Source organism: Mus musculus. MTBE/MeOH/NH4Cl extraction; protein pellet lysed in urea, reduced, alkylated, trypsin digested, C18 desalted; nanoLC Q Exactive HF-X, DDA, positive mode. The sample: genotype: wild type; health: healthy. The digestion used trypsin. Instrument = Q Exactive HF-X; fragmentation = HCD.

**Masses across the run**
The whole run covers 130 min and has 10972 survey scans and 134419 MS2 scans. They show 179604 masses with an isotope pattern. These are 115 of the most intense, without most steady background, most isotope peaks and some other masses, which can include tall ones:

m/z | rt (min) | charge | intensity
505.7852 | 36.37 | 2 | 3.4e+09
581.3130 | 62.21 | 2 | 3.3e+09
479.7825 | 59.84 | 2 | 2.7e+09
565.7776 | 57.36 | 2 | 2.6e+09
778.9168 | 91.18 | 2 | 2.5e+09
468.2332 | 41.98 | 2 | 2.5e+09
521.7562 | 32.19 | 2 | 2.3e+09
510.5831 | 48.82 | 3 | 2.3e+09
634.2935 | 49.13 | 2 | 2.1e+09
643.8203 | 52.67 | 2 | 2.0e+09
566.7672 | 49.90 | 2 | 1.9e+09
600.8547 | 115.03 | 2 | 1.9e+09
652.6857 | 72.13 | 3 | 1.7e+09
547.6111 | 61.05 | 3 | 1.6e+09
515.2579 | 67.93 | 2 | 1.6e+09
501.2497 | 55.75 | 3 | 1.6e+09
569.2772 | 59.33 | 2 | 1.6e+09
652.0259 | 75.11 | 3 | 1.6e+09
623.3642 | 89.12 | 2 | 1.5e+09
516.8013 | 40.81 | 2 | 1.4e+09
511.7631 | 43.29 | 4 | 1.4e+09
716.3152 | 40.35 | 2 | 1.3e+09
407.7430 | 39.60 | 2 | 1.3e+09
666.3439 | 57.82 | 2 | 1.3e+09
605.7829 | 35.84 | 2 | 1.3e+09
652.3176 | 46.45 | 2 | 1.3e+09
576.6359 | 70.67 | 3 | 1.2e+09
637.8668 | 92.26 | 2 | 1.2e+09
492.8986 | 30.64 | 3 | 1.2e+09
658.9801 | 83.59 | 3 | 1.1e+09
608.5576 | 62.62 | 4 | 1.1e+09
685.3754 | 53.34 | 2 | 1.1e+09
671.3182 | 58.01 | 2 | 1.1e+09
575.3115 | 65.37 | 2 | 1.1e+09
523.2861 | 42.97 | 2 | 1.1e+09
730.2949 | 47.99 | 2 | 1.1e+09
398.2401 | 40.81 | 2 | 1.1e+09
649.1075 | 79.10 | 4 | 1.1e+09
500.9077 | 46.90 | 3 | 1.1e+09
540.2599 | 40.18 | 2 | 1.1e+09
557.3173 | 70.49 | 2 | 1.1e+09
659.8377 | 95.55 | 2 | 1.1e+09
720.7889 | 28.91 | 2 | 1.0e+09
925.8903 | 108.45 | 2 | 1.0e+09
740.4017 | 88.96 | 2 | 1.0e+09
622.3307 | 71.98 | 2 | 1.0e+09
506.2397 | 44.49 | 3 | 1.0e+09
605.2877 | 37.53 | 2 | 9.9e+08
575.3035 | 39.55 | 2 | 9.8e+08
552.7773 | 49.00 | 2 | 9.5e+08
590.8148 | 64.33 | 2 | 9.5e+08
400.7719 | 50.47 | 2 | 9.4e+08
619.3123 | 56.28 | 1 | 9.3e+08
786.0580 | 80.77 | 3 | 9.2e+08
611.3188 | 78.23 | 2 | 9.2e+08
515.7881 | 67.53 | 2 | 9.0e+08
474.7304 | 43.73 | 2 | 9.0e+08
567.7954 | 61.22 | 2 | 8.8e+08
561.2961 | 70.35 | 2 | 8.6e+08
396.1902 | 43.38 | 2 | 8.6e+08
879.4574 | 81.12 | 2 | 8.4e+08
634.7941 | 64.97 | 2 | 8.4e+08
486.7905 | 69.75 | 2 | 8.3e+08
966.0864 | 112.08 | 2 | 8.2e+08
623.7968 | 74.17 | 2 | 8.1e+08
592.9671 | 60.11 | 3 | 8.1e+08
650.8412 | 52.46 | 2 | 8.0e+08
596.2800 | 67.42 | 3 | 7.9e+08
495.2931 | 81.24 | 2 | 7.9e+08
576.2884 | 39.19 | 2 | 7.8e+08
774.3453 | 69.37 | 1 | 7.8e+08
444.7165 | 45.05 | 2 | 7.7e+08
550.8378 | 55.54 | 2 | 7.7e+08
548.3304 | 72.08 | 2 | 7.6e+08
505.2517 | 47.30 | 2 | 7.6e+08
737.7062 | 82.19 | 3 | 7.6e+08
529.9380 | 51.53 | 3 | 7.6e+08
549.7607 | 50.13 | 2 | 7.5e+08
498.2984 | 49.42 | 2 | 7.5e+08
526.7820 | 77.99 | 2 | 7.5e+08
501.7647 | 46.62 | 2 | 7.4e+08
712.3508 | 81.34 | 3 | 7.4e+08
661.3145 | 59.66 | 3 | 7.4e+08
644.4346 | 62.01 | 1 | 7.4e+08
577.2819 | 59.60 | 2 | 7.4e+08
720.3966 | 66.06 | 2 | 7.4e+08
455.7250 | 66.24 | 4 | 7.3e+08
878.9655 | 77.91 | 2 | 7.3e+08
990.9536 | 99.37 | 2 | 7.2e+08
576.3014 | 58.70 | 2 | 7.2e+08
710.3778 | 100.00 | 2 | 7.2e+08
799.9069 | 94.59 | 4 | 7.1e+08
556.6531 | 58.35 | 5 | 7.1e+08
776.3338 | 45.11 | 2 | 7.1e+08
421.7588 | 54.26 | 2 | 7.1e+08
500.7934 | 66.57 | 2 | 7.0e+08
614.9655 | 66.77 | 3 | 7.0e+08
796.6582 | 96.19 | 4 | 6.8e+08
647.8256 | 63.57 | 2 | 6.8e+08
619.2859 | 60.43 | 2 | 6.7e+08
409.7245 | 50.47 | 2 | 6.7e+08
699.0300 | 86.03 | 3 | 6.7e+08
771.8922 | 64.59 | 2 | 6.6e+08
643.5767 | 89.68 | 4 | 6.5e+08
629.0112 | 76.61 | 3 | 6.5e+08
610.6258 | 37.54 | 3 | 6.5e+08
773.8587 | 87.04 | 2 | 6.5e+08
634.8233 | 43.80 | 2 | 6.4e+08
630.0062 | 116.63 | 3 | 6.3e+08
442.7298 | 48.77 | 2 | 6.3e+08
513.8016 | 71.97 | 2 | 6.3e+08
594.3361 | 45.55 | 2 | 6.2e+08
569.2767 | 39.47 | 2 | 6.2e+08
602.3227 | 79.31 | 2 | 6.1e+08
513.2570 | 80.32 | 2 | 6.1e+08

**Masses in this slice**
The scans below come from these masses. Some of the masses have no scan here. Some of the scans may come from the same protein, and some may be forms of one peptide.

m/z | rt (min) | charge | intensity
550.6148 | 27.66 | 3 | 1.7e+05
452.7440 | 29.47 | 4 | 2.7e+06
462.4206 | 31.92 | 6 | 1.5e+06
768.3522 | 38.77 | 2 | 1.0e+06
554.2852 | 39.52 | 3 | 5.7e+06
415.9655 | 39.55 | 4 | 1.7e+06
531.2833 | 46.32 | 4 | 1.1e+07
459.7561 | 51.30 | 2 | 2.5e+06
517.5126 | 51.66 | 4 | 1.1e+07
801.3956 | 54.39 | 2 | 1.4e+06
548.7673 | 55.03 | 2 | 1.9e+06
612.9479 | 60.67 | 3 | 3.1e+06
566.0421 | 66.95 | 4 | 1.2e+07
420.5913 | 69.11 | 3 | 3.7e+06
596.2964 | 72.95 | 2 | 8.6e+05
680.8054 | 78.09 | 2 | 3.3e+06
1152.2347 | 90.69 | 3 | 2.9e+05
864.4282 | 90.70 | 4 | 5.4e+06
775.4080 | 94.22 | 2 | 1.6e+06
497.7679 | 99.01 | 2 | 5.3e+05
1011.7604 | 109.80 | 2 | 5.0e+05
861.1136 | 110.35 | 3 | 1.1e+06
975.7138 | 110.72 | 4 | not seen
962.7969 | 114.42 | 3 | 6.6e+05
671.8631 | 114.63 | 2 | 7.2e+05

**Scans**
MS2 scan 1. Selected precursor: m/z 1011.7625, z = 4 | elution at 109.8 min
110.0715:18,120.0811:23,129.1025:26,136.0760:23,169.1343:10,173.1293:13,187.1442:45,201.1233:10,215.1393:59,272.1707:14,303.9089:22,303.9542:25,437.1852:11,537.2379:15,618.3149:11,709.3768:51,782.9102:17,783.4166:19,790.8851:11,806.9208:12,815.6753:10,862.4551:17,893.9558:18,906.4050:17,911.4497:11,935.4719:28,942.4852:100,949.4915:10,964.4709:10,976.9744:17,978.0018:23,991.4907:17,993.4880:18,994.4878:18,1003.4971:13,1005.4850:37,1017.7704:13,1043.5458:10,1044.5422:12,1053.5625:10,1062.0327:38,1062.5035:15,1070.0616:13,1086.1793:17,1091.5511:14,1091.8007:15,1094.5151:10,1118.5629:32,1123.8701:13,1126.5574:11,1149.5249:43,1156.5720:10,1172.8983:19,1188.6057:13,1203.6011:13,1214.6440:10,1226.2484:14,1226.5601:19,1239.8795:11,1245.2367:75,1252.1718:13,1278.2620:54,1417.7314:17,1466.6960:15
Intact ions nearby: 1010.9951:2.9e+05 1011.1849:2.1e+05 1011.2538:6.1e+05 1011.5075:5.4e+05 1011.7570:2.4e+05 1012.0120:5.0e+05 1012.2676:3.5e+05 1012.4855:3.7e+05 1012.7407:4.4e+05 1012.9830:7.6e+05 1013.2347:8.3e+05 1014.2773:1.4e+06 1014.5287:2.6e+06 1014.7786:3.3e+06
Matched peaks:
110.0715	Imm-H
136.0760	Imm-Y
893.9558	y16++
935.4719	y8+
942.4852	y17++
978.0018	y18++
1070.0616	y20++
Possible identities:
1. GGHTSVVC(+57.02)YLLDYPNNLLAAPPPDVTQLTPPSHDLNR at M+2 | low

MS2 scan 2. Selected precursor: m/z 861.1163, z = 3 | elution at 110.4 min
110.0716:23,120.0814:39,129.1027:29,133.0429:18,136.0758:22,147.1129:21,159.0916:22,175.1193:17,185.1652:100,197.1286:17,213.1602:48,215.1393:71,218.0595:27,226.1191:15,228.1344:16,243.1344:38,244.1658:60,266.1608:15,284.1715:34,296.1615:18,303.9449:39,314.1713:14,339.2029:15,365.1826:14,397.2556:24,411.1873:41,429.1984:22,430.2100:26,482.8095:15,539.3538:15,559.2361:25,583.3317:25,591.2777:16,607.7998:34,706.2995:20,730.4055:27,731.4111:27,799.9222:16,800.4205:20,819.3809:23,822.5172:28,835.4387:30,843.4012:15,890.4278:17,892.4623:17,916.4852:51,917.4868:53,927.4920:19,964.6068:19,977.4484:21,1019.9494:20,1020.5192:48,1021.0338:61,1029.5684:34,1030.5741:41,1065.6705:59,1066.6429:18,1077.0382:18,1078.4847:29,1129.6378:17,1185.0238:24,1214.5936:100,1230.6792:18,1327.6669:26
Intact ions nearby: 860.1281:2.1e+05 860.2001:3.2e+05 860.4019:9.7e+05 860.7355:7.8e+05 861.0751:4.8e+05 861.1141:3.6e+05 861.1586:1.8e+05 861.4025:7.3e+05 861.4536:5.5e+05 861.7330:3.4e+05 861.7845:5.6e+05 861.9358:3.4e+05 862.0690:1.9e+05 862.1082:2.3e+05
Matched peaks:
159.0916	Imm-W
175.1193	y1+
215.1393	a2+
243.1344	b2+
296.1615	b3-H2O+
314.1713	b3+
339.2029	int. IPQ
411.1873	b4-H2O+
429.1984	b4+
607.7998	y9++
799.9222	y13++
800.4205	y13++ isotope
835.4387	y14++
927.4920	y16++
1214.5936	y9+
1327.6669	y10+
Possible identities:
1. EIADLGEALATAVIPQWQKDEQR | high

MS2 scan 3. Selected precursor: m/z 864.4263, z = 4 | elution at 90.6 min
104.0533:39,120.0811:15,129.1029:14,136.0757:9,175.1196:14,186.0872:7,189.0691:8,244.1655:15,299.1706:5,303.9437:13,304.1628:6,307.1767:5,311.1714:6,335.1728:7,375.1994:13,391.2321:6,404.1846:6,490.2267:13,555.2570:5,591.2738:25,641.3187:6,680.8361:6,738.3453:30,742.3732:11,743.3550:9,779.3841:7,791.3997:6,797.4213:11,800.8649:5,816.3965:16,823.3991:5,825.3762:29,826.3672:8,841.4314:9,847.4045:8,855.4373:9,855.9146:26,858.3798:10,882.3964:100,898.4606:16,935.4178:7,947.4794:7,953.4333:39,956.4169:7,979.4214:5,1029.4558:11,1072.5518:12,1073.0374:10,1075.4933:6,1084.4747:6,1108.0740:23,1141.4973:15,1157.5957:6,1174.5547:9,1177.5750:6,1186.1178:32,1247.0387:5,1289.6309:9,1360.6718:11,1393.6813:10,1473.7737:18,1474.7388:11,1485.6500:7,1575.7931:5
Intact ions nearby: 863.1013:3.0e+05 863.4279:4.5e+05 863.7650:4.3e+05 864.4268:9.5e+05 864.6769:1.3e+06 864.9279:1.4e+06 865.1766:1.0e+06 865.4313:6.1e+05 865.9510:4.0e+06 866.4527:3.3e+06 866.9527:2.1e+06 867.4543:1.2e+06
Matched peaks:
104.0533	Imm-M
120.0811	Imm-F
175.1196	y1+
186.0872	b2+
189.0691	int. GM
299.1706	b3+
304.1628	y2+
311.1714	int. PAAA
375.1994	y3+
404.1846	y7-H2O++
490.2267	y4+
591.2738	y5+
680.8361	b13++
738.3453	y6+
779.3841	b15-NH3++
825.3762	y7+
841.4314	y25+++
882.3964	y8+
935.4178	y9-H2O+
953.4333	y9+
1072.5518	b21++
1084.4747	y10+
1108.0740	b22++
1141.4973	y11+
1157.5957	b23++
1186.1178	b24++
1289.6309	b12+
1360.6718	b13+
1473.7737	b14+
1474.7388	b30-NH3++
Possible identities:
1. ANLEAFTADKDIAITSDKPAAAVGMAGSFTDAER | very high

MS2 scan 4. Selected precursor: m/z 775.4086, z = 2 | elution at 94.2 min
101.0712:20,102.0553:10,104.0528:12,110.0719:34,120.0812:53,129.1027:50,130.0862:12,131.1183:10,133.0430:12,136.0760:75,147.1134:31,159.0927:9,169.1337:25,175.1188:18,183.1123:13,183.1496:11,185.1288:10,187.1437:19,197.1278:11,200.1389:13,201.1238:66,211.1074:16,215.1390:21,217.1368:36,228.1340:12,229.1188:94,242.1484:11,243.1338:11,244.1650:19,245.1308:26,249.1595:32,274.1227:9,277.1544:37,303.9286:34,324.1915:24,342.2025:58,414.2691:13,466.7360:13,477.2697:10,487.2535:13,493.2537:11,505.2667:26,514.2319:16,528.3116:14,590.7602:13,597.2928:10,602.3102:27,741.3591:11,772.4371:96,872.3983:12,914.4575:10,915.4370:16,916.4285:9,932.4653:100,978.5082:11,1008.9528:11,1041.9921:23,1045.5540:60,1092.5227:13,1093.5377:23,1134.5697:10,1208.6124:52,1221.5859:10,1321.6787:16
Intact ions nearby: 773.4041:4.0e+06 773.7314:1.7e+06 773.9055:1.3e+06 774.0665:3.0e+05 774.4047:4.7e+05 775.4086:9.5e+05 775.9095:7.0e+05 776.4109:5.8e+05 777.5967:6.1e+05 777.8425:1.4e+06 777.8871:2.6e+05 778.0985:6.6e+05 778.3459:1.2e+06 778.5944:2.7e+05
Matched peaks:
102.0553	a1+
120.0812	Imm-F
129.1027	y1-H2O+
130.0862	y1-NH3+
133.0430	Imm-C(cam)
136.0760	Imm-Y
147.1134	y1+
201.1238	a2+
211.1074	b2-H2O+
229.1188	b2+
245.1308	int. PF
249.1595	int. IY-CO
274.1227	int. IC(+57.02)
277.1544	int. IY
324.1915	b3-H2O+
342.2025	b3+
414.2691	y4+
466.7360	y8++
477.2697	a4+
487.2535	b4-H2O+
505.2667	b4+
528.3116	y5+
772.4371	y7+
915.4370	y8-NH3+
932.4653	y8+
1045.5540	y9+
1208.6124	y10+
1321.6787	y11+
Possible identities:
1. EVIYIC(+57.02)PFNGPIK | very high

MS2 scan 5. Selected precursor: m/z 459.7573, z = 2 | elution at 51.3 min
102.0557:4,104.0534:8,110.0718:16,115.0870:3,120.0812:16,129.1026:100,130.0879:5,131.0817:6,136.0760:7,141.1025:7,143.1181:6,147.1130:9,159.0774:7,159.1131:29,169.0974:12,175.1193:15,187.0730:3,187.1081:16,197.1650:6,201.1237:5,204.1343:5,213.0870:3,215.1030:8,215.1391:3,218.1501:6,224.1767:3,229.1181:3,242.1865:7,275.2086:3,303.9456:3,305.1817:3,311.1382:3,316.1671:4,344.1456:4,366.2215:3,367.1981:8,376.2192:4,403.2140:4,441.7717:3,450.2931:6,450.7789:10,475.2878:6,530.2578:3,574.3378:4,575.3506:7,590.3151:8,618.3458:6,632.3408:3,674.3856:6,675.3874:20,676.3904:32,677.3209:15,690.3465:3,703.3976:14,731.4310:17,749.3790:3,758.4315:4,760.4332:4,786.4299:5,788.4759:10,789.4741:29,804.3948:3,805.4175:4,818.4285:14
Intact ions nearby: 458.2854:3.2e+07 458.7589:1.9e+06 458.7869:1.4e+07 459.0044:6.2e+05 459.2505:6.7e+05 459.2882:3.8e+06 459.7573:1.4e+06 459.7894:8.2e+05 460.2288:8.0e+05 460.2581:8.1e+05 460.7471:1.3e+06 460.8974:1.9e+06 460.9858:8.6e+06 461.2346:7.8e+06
Matched peaks:
120.0812	Imm-F
129.1026	y1-H2O+
130.0879	y1-NH3+
136.0760	Imm-Y
147.1130	y1+
187.1081	y2-NH3+
204.1343	y2+
224.1767	b2-H2O+
242.1865	b2+
367.1981	y3+
403.2140	y6++
530.2578	y4+
677.3209	y5+
805.4175	y6+
Possible identities:
1. LKFYYGK | very high

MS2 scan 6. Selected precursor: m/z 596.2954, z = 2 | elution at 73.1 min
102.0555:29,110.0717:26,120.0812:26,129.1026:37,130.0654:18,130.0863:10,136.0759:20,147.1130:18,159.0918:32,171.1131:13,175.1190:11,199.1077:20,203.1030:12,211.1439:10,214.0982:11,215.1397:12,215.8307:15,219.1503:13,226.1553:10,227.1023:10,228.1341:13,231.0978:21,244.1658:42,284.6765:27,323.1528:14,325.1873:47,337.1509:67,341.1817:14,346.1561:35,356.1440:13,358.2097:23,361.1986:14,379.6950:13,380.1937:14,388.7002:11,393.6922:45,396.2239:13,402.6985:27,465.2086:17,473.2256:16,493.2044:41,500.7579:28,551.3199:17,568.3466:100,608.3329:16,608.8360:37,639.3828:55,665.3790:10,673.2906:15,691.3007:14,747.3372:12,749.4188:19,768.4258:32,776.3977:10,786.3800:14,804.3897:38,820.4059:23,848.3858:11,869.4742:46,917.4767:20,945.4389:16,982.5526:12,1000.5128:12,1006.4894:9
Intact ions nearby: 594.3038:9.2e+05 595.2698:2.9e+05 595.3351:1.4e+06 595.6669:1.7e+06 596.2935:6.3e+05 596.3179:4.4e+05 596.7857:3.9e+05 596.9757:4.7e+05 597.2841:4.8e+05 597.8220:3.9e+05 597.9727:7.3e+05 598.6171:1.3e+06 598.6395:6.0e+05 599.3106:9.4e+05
Matched peaks:
120.0812	Imm-F
159.0918	Imm-W
175.1190	y1+
219.1503	a2+
361.1986	y2+
473.2256	y8++
747.3372	y6+
848.3858	y7+
945.4389	y8+
Possible identities:
1. VFPTSPSDWR | high

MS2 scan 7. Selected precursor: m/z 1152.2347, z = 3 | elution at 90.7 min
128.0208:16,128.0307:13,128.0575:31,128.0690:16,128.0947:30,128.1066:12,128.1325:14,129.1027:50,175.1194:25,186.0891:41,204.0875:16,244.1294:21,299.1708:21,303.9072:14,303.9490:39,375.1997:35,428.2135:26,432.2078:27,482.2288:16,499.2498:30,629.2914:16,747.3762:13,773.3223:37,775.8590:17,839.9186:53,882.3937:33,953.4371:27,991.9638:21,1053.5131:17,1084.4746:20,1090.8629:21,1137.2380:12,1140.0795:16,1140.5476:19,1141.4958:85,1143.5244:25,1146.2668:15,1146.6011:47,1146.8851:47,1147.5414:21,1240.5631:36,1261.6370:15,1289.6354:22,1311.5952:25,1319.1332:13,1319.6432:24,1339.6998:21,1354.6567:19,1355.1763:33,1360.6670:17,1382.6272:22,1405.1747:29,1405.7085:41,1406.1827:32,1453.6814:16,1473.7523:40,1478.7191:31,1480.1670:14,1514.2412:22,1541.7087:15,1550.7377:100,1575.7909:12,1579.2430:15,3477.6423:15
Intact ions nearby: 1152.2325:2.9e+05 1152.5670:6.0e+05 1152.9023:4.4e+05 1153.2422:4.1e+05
The same neutral mass as scan 3, at another charge and at about the same time. The peaks in common include that scan's b13+, b14+, y1+, y3+, y8+, y9+, y10+ and y11+.
Matched peaks:
175.1194	y1+
186.0891	b2+
244.1294	int. DK
299.1708	b3+
375.1997	y3+
428.2135	b4+
432.2078	int. TSDK
482.2288	b5-NH3+
499.2498	b5+
629.2914	b6-NH3+
747.3762	b7+
775.8590	y16++
839.9186	y17++
882.3937	y8+
953.4371	y9+
1084.4746	y10+
1140.0795	y23++
1141.4958	y11+
1240.5631	y12+
1261.6370	y25++
1289.6354	b12+
1311.5952	y13+
1319.1332	y26++
1319.6432	y26++ isotope
1354.6567	y27++
1360.6670	b13+
1382.6272	y14+
1405.1747	y28++
1453.6814	y15+
1473.7523	b14+
1478.7191	y29++
1514.2412	y30++
1550.7377	y16+
Possible identities:
1. ANLEAFTADKDIAITSDKPAAAVGMAGSFTDAER | very high

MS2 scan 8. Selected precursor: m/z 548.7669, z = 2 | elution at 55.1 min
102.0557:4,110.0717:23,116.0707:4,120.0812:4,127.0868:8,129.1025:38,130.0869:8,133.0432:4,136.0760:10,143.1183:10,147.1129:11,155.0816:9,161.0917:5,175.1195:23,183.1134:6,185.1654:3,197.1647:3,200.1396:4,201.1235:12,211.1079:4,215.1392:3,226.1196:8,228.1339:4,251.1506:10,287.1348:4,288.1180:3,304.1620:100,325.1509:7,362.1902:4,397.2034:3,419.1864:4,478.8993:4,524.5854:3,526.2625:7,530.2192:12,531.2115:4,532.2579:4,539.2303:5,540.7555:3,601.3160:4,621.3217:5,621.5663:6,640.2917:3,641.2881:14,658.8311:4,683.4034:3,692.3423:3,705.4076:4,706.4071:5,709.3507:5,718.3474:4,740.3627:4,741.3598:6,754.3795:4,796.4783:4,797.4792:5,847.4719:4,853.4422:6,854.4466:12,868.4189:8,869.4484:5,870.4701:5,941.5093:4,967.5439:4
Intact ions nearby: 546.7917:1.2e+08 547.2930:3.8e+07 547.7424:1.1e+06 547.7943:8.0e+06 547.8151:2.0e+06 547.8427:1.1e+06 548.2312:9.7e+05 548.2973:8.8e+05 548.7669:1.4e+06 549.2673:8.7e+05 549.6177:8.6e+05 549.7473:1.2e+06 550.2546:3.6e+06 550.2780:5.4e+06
Matched peaks:
102.0557	a1+
136.0760	Imm-Y
175.1195	y1+
201.1235	a2+
211.1079	b2-H2O+
325.1509	b3-H2O+
526.2625	y4+
640.2917	b6-H2O+
641.2881	y5+
754.3795	y6+
868.4189	y7+
Possible identities:
1. EVNLDSYTR | very high

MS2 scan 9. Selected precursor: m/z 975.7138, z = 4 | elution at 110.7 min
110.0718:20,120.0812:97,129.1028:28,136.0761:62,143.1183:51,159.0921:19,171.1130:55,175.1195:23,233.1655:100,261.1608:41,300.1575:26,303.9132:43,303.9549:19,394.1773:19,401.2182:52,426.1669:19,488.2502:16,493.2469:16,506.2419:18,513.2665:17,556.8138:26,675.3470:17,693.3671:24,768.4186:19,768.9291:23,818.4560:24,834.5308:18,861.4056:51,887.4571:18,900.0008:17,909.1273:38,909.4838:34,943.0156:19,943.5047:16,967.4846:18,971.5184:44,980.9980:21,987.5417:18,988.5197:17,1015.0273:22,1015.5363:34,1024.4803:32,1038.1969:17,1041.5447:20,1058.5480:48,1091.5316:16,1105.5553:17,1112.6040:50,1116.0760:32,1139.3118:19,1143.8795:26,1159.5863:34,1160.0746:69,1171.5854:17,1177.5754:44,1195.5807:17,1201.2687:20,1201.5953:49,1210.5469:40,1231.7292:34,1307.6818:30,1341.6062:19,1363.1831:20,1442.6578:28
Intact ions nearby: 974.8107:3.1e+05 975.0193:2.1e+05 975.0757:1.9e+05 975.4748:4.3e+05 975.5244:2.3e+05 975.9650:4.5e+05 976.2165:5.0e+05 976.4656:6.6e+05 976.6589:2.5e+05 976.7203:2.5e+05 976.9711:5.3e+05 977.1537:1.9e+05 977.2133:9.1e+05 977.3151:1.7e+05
Matched peaks:
120.0812	Imm-F
136.0761	Imm-Y
143.1183	a2+
171.1130	b2+
175.1195	y1+
300.1575	b3+
768.4186	y13++
943.0156	y16++
971.5184	y17++
1015.0273	y18++
1015.5363	y18++ isotope
1058.5480	y19++
1116.0760	y20++
1159.5863	y21++
Possible identities:
1. GLEATDDSPKYNYQSDSSGSYVFEC(+57.02)TVATVLALRR | high

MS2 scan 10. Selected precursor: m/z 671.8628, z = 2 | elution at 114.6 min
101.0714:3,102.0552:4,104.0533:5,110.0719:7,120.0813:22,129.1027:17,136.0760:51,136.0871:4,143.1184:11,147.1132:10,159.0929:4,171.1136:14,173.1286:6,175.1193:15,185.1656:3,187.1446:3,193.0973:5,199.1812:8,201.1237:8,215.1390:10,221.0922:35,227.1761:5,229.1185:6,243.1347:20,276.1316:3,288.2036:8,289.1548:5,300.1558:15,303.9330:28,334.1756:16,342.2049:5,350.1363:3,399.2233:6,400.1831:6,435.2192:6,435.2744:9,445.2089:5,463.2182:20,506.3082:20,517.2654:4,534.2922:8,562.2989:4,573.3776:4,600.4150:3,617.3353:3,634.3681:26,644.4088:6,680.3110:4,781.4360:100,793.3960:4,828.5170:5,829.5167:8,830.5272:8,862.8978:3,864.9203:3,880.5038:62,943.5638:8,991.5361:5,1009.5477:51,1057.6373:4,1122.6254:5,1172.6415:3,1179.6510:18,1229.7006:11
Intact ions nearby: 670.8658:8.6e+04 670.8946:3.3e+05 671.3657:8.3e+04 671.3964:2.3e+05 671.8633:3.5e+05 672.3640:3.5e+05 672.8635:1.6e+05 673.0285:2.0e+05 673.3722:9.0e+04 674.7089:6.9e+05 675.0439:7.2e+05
Matched peaks:
101.0714	Imm-Q
102.0552	Imm-E
120.0813	Imm-F
136.0760	Imm-Y
143.1184	int. GL-CO
171.1136	int. GL
175.1193	y1+
193.0973	a2+
201.1237	int. EV-CO
215.1390	int. LE-CO
221.0922	b2+
229.1185	int. EV
243.1347	int. LE
288.2036	y2+
300.1558	int. GLE
334.1756	b3+
342.2049	int. LEV
399.2233	int. GLEV
435.2744	y3+
445.2089	b4-H2O+
463.2182	b4+
506.3082	y4+
617.3353	y5-NH3+
634.3681	y5+
781.4360	y6+
880.5038	y7+
991.5361	y8-H2O+
1009.5477	y8+
1122.6254	y9+
1179.6510	y10+
Possible identities:
1. YGLEVFQAFLR | very high

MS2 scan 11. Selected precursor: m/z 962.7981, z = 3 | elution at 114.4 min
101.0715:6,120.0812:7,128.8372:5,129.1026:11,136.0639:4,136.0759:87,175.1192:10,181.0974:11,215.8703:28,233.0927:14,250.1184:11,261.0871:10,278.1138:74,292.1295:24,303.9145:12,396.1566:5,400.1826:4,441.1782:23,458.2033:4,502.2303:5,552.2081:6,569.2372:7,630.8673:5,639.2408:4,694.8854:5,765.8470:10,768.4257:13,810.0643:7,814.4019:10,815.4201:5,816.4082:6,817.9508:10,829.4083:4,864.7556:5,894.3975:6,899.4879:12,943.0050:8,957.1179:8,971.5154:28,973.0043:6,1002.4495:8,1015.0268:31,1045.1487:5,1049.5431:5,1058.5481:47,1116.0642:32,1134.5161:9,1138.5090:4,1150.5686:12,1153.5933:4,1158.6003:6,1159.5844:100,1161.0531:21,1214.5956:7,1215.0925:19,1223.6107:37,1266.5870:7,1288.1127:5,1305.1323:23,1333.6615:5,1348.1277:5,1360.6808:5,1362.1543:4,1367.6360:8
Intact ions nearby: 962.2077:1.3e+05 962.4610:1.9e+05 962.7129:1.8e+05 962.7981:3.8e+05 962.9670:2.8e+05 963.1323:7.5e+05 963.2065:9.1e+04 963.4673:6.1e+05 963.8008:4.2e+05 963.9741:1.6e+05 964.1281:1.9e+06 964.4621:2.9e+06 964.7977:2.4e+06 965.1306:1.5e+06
Relative to scan 9, this peptide measures about 1013.45 Da lighter. Shared peaks include scan 9's y1+, y13++, y16++, y17++, y18++, y19++, y20++ and y21++.
Matched peaks:
101.0715	Imm-Q
120.0812	Imm-F
136.0759	Imm-Y
175.1192	y1+
250.1184	a2+
261.0871	b2-NH3+
278.1138	b2+
292.1295	int. YQ
441.1782	b3+
552.2081	b4-NH3+
569.2372	b4+
639.2408	b5-NH3+
694.8854	y12++
768.4257	y13++
817.9508	y14++
899.4879	y15++
943.0050	y16++
957.1179	precursor-NH3+++
971.5154	y17++
1015.0268	y18++
1049.5431	y19-H2O++
1058.5481	y19++
1116.0642	y20++
1150.5686	y21-H2O++
1159.5844	y21++
1214.5956	y22-H2O++
1215.0925	y22-NH3++
1223.6107	y22++
1305.1323	y23++
1348.1277	b24-NH3++
1362.1543	y24++
Possible identities:
1. YNYQSDSSGSYVFEC(+57.02)TVATVLALRR | very high

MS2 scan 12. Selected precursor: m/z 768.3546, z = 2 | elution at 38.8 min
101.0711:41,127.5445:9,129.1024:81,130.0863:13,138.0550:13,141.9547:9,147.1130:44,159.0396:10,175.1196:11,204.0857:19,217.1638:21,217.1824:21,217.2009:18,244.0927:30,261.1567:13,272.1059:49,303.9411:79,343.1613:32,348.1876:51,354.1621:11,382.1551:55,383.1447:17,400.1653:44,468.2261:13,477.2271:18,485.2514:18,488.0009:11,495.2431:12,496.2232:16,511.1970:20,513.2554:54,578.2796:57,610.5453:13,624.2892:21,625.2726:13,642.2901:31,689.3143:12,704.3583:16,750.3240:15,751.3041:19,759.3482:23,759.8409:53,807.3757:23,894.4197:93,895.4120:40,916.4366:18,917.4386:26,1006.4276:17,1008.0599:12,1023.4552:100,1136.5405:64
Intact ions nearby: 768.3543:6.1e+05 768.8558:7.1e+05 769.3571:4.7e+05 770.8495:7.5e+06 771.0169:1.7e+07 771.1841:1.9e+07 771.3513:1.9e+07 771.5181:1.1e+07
Matched peaks:
101.0711	Imm-Q
129.1024	y1-H2O+
130.0863	y1-NH3+
147.1130	y1+
261.1567	y2+
272.1059	b2+
348.1876	y3+
382.1551	b3-H2O+
383.1447	b3-NH3+
400.1653	b3+
477.2271	y4+
485.2514	a4+
495.2431	b4-H2O+
496.2232	b4-NH3+
513.2554	b4+
578.2796	y5+
624.2892	b5-H2O+
625.2726	b5-NH3+
642.2901	b5+
689.3143	y6-NH3+
759.3482	precursor-H2O++
759.8409	precursor-NH3++
807.3757	y7+
894.4197	y8+
1006.4276	y9-NH3+
1023.4552	y9+
1136.5405	y10+
Possible identities:
1. C(+39.99)KQLESTQTESNK | moderate

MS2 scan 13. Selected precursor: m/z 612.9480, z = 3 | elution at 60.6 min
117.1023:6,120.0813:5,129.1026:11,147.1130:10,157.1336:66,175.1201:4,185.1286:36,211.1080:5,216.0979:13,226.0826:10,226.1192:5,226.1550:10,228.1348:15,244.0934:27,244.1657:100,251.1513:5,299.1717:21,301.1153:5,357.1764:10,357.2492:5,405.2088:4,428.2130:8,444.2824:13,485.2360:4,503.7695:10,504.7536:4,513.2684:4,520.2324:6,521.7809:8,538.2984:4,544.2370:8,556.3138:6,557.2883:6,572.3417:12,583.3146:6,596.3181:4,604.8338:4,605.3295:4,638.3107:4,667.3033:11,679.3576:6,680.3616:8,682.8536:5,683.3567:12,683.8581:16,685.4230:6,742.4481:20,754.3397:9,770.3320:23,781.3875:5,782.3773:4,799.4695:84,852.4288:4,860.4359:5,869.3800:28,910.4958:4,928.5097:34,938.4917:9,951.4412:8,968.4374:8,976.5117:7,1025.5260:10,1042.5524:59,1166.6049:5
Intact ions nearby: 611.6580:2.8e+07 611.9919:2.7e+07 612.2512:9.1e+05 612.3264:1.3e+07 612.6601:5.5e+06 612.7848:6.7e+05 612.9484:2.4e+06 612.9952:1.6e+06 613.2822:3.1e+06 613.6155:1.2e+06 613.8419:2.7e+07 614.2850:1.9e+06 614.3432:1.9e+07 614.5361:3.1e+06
Matched peaks:
120.0813	Imm-F
175.1201	y1+
405.2088	y3+
520.2324	y4+
544.2370	b4+
667.3033	y5+
754.3397	y6+
770.3320	b6+
869.3800	y7+
951.4412	b8-NH3+
968.4374	y8+
Possible identities:
1. REEEPEVVDSFDTER | high
Further peaks fit a co-eluting peptide: ALNEGGLQSIPK [z=2] - y1+ 147.1130, b2+ 185.1286, y2+ 244.1657, b3+ 299.1717, y3+ 357.2492, b4+ 428.2130, y4+ 444.2824, b5+ 485.2360, y5+ 572.3417, y6+ 685.4230, y7+ 742.4481, y8+ 799.4695, y9+ 928.5097, y10+ 1042.5524

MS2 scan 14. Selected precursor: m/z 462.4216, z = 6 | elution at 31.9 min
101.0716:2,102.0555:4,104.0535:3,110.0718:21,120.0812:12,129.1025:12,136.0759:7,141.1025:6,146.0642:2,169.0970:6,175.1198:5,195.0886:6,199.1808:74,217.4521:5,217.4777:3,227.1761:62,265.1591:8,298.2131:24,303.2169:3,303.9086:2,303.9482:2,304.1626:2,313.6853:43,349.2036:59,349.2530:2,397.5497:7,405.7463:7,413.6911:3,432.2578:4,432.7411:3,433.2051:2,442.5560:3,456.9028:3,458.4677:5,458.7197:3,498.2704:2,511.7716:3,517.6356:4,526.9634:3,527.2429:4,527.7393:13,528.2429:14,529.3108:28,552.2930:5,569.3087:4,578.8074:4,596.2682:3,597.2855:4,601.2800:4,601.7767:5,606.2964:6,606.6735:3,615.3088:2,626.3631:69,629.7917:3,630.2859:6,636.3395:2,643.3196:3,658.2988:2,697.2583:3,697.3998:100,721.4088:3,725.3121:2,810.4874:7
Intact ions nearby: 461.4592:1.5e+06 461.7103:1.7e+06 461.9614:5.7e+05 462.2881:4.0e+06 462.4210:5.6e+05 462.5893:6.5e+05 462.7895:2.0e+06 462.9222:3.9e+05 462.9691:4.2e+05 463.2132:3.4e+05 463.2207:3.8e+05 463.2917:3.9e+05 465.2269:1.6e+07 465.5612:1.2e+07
Matched peaks:
101.0716	Imm-Q
110.0718	Imm-H
175.1198	y1+
195.0886	b2+
265.1591	y5++
397.5497	y12+++
432.2578	y4+
432.7411	y8++
511.7716	y10++
526.9634	b15+++
529.3108	y5+
606.6735	b18+++
721.4088	b14++
Possible identities:
1. GHSAQIAKPIRPGQHPAASPTHPGTVR at M+1 | low

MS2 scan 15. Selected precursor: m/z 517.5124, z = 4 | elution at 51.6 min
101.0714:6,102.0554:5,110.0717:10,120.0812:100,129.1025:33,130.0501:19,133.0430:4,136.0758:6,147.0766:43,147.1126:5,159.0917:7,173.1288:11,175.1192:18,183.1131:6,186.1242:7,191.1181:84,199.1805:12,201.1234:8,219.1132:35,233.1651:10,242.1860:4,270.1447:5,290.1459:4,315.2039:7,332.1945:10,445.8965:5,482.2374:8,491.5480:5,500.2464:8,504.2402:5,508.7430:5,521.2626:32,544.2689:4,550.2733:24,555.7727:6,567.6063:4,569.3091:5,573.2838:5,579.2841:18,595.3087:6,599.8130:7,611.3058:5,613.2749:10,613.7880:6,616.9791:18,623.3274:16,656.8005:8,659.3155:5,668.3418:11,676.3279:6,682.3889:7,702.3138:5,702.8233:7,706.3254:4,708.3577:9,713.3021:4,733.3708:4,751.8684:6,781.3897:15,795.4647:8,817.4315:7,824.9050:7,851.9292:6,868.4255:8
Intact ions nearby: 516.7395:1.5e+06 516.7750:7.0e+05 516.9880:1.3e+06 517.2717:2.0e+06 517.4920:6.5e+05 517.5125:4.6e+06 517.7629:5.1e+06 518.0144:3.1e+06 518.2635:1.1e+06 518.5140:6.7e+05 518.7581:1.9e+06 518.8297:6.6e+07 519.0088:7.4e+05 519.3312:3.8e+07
Matched peaks:
102.0554	a1+
120.0812	Imm-F
136.0758	Imm-Y
175.1192	y1+
332.1945	y5++
579.2841	y9++
Possible identities:
1. EPLLENLTSEYDLDLFR | low

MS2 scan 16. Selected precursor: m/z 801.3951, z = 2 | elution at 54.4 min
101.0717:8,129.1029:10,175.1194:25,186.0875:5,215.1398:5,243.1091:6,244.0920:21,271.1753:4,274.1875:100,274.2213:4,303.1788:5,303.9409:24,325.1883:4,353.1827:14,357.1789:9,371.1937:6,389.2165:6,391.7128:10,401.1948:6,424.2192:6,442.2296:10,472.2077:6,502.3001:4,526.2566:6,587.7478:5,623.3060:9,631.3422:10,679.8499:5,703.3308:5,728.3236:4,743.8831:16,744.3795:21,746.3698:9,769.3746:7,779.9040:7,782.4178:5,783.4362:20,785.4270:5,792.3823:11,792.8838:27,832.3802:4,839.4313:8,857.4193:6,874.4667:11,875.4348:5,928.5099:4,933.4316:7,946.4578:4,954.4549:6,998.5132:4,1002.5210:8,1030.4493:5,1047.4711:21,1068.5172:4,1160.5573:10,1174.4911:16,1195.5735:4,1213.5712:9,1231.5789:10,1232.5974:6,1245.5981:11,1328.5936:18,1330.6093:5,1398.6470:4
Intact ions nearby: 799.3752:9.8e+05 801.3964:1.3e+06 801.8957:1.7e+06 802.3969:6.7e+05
Matched peaks:
101.0717	Imm-Q
175.1194	y1+
215.1398	a2+
303.1788	y2+
353.1827	b3-H2O+
371.1937	b3+
424.2192	b4-H2O+
442.2296	b4+
703.3308	y6+
792.3823	precursor-H2O++
792.8838	precursor-NH3++
832.3802	y7+
933.4316	y8+
1030.4493	y9-NH3+
1047.4711	y9+
1160.5573	y10+
1213.5712	y11-H2O+
Possible identities:
1. ELQALNTEEAAEQR | very high

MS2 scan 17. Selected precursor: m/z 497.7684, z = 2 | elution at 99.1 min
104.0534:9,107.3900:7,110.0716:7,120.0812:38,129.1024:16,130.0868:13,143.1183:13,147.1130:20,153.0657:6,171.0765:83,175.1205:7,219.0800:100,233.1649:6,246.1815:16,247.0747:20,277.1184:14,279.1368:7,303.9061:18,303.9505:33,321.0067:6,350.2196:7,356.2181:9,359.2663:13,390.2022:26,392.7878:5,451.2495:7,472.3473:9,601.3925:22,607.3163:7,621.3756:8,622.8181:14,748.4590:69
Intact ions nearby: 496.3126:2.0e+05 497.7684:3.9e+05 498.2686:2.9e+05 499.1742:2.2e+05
Matched peaks:
104.0534	Imm-M
120.0812	Imm-F
129.1024	y1-H2O+
130.0868	y1-NH3+
147.1130	y1+
219.0800	a2+
246.1815	y2+
247.0747	b2+
277.1184	int. FE
356.2181	int. EIL
359.2663	y3+
390.2022	int. FEI
472.3473	y4+
601.3925	y5+
748.4590	y6+
Possible identities:
1. DMFEILVK | very high

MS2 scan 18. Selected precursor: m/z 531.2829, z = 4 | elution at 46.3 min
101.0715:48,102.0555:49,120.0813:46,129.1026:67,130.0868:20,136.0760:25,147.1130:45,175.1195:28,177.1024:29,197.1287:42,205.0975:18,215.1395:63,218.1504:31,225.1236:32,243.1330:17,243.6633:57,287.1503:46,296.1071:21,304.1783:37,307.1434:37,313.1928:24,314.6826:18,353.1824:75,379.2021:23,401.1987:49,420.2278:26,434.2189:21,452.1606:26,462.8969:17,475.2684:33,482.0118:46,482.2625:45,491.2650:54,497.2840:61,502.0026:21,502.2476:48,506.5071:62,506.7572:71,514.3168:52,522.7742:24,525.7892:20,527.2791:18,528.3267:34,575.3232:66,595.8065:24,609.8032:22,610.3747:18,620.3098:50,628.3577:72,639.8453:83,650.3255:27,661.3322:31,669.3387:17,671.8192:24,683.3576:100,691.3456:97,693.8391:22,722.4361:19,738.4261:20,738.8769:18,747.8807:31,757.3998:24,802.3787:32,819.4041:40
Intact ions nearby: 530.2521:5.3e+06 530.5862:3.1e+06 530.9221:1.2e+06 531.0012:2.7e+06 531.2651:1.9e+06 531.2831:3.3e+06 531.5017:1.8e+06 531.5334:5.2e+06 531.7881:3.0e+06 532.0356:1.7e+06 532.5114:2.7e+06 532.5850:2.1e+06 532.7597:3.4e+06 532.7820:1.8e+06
Matched peaks:
102.0555	Imm-E
120.0813	Imm-F
129.1026	y1-H2O+
130.0868	y1-NH3+
136.0760	Imm-Y
147.1130	y1+
218.1504	y2+
287.1503	b2-NH3+
304.1783	b2+
314.6826	b5++
379.2021	b6++
497.2840	b4-NH3+
514.3168	b4+
525.7892	y9++
575.3232	y10++
628.3577	b5+
639.8453	y11++
683.3576	y12++
738.8769	y13-H2O++
747.8807	y13++
757.3998	b6+
Possible identities:
1. FRPLNESEVNRGDKYVAK | very high

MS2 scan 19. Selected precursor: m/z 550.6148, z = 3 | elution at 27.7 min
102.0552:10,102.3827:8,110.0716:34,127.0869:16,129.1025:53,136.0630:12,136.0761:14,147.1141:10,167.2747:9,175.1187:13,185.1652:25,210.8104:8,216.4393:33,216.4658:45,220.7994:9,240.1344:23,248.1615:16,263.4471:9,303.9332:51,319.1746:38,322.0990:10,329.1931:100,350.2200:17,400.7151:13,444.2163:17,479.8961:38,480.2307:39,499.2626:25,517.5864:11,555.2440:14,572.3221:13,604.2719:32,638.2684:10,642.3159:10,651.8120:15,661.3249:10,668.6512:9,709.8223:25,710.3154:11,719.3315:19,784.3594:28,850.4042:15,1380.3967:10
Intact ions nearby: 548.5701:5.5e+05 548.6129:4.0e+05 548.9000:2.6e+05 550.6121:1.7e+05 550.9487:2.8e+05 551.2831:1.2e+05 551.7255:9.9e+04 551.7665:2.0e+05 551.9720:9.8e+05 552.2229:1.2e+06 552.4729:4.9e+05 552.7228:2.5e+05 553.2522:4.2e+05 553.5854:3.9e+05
Matched peaks:
102.0552	Imm-E
110.0716	Imm-H
175.1187	y1+
185.1652	a2+
329.1931	y3+
350.2200	b3+
400.7151	y7++
444.2163	y4+
479.8961	y12+++
480.2307	y12+++ isotope
517.5864	y13+++
572.3221	y5+
661.3249	b11++
719.3315	y12++
850.4042	b7+
Possible identities:
1. VLHNEQEVEKDPGR | very high

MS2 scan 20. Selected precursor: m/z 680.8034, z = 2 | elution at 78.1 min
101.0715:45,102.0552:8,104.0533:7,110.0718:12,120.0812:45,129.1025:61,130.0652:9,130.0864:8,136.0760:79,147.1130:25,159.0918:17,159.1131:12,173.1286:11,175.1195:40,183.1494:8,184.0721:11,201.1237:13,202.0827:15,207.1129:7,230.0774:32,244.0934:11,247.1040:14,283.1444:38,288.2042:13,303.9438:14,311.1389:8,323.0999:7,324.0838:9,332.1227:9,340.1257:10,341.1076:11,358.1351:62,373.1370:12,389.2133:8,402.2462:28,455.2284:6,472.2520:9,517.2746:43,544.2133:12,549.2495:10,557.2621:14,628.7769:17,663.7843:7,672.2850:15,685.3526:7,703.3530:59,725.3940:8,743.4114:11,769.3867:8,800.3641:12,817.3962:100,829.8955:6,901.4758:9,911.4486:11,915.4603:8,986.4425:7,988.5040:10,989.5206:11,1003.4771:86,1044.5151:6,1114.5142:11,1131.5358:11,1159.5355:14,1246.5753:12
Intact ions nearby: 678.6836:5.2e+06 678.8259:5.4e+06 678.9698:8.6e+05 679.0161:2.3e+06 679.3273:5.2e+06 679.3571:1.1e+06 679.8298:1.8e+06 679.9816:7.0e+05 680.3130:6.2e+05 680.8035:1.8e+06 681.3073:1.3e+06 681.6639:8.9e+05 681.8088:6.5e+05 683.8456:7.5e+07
Matched peaks:
101.0715	Imm-Q
159.0918	Imm-W
175.1195	y1+
202.0827	a2+
230.0774	b2+
244.0934	int. DQ
288.2042	y2+
340.1257	b3-H2O+
341.1076	b3-NH3+
358.1351	b3+
402.2462	y3+
517.2746	y4+
544.2133	b4+
557.2621	y8-H2O++
703.3530	y5+
800.3641	y6-NH3+
817.3962	y6+
986.4425	y7-NH3+
1003.4771	y7+
1114.5142	y8-NH3+
1131.5358	y8+
Possible identities:
1. NDQWNWDNIR | very high

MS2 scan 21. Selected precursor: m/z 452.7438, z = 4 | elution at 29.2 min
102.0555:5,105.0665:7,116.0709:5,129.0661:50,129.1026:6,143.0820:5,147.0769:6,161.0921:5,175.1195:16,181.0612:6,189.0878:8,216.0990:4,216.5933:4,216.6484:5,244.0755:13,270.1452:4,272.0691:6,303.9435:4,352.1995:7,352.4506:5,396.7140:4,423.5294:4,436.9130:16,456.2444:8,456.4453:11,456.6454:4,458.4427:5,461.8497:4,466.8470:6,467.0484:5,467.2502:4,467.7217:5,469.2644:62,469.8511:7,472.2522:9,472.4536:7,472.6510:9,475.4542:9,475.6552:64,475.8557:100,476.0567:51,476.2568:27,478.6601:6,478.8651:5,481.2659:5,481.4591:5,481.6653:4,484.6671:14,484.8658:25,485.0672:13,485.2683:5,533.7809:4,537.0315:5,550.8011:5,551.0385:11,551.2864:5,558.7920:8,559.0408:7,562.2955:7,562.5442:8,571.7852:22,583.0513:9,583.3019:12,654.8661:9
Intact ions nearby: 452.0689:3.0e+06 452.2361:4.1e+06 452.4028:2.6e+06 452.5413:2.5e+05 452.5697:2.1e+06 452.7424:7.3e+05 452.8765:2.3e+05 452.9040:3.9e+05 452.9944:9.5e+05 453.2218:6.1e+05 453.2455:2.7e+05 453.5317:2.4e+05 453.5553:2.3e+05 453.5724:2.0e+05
Matched peaks: no ion series assigned
Possible identities: no reliable match

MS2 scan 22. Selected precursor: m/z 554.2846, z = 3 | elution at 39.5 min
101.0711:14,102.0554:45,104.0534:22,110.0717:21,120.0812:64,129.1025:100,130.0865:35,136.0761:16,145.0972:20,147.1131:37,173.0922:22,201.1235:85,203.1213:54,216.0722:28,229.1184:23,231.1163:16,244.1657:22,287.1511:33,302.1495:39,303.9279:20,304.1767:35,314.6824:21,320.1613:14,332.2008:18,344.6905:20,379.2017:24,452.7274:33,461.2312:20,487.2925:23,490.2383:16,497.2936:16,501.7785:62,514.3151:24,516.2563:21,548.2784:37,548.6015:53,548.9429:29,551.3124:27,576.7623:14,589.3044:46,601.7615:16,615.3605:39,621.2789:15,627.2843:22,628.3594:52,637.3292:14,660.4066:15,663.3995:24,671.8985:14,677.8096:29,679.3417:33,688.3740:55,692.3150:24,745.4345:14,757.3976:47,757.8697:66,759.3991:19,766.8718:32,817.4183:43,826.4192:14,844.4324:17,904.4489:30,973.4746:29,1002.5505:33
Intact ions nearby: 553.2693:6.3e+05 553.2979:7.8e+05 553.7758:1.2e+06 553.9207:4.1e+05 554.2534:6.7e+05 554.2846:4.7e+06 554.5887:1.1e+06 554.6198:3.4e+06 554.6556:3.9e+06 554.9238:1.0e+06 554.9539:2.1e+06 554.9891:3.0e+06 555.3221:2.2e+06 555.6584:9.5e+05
Compared with scan 18, the neutral mass is about 461.27 Da lighter. Shared peaks include that scan's b2+, b4+, b5+, b5++, b6+, b6++ and y1+. Shifted by that mass, divided by the ion's charge: scan 18's y10++ to 344.6905 (y6++ here), y12++ to 452.7274 (y8++ here).
Matched peaks:
102.0554	Imm-E
120.0812	Imm-F
129.1025	y1-H2O+
130.0865	y1-NH3+
147.1131	y1+
201.1235	int. EV-CO
229.1184	int. EV
287.1511	b2-NH3+
304.1767	b2+
314.6824	b5++
344.6905	y6++
379.2017	b6++
452.7274	y8++
514.3151	b4+
548.2784	precursor-H2O+++
589.3044	y5+
628.3594	b5+
679.3417	y12++
688.3740	y6+
757.3976	b6+
757.8697	b13++
817.4183	y7+
826.4192	b7-H2O+
844.4324	b7+
904.4489	y8+
973.4746	b8+
Possible identities:
1. FRPLNESEVNRGDK | very high

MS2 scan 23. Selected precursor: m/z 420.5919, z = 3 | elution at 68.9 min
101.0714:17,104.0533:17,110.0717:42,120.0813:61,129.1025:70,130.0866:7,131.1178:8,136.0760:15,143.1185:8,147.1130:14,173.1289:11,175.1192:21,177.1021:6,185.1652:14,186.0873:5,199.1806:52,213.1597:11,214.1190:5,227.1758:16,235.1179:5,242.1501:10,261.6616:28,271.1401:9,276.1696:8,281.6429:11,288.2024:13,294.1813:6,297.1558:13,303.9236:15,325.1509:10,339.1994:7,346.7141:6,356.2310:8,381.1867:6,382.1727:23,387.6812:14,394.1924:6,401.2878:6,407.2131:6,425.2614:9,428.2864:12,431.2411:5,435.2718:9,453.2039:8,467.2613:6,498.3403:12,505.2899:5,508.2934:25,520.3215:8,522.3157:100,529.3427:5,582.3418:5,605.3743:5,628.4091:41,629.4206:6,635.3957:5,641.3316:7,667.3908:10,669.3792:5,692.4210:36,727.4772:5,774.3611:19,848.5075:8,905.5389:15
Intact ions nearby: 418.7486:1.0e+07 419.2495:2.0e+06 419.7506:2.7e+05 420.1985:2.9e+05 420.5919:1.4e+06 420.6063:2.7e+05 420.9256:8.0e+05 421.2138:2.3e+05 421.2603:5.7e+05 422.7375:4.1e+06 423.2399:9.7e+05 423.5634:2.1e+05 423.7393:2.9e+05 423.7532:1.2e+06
Matched peaks:
101.0714	Imm-Q
110.0717	Imm-H
175.1192	y1+
199.1806	a2+
214.1190	int. GGV
227.1758	b2+
261.6616	y4++
271.1401	int. GGVG
288.2024	y2+
346.7141	y6++
425.2614	y3+
505.2899	y4-NH3+
522.3157	y4+
635.3957	y5+
692.4210	y6+
848.5075	y8+
905.5389	y9+
Possible identities:
1. ILQGGVGIPHIR | very high

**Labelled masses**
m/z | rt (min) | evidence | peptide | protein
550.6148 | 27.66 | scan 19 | VLHNEQEVEKDPGR | Lig3
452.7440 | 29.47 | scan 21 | unlabelled | -
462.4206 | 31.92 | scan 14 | GHSAQIAKPIRPGQHPAASPTHPGTVR at M+1 (uncertain) | Kif5b, if the peptide is right
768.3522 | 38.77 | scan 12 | C(+39.99)KQLESTQTESNK (uncertain) | Kif5b, if the peptide is right
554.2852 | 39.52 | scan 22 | FRPLNESEVNRGDK | Kif5b
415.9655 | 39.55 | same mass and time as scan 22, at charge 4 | FRPLNESEVNRGDK | Kif5b
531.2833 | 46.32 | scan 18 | FRPLNESEVNRGDKYVAK | Kif5b
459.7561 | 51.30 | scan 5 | LKFYYGK | Ldah
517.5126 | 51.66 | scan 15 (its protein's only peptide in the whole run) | EPLLENLTSEYDLDLFR (uncertain) | Kat7, if the peptide is right (rests on one peptide)
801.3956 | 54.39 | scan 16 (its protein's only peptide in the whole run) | ELQALNTEEAAEQR | Hnf1b (rests on one peptide)
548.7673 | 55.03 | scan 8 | EVNLDSYTR | Rgs3
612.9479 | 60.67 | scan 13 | REEEPEVVDSFDTER | Mrpl55
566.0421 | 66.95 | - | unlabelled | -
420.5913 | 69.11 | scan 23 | ILQGGVGIPHIR | Csnk1a1
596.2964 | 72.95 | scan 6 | VFPTSPSDWR | Pnkp
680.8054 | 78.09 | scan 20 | NDQWNWDNIR | Rock2
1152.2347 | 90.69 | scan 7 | ANLEAFTADKDIAITSDKPAAAVGMAGSFTDAER | Kif5b
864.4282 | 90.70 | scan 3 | ANLEAFTADKDIAITSDKPAAAVGMAGSFTDAER | Kif5b
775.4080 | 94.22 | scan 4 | EVIYIC(+57.02)PFNGPIK | Mtm1
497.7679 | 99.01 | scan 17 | DMFEILVK | Mtm1
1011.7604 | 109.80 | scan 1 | GGHTSVVC(+57.02)YLLDYPNNLLAAPPPDVTQLTPPSHDLNR at M+2 (uncertain) | Ankrd17, if the peptide is right
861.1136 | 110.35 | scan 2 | EIADLGEALATAVIPQWQKDEQR | Aars1
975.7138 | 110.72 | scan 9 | GLEATDDSPKYNYQSDSSGSYVFEC(+57.02)TVATVLALRR | Aars1
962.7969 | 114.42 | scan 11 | YNYQSDSSGSYVFEC(+57.02)TVATVLALRR | Aars1
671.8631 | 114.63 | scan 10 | YGLEVFQAFLR | Rgs3

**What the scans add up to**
- Scans 2, 9 and 11: 3 peptides of Alanine--tRNA ligase, cytoplasmic (Aars1, Q8BGQ7). These scans cover residues 477-511 and 794-816 of its 968 residues.
- Scans 3, 7, 18 and 22: 3 peptides of Kinesin-1 heavy chain (Kif5b, Q61768). These scans cover residues 15-32 and 385-418 of its 963 residues. Scans 12 and 14 may belong here too.
- Scans 4 and 17: 2 peptides of Myotubularin (Mtm1, Q9Z2C5). These scans cover residues 48-60 and 132-139 of its 603 residues.
- Scans 8 and 10: 2 peptides of Regulator of G-protein signaling 3 (Rgs3, Q9DC04). These scans cover residues 850-860 and 905-913 of its 966 residues.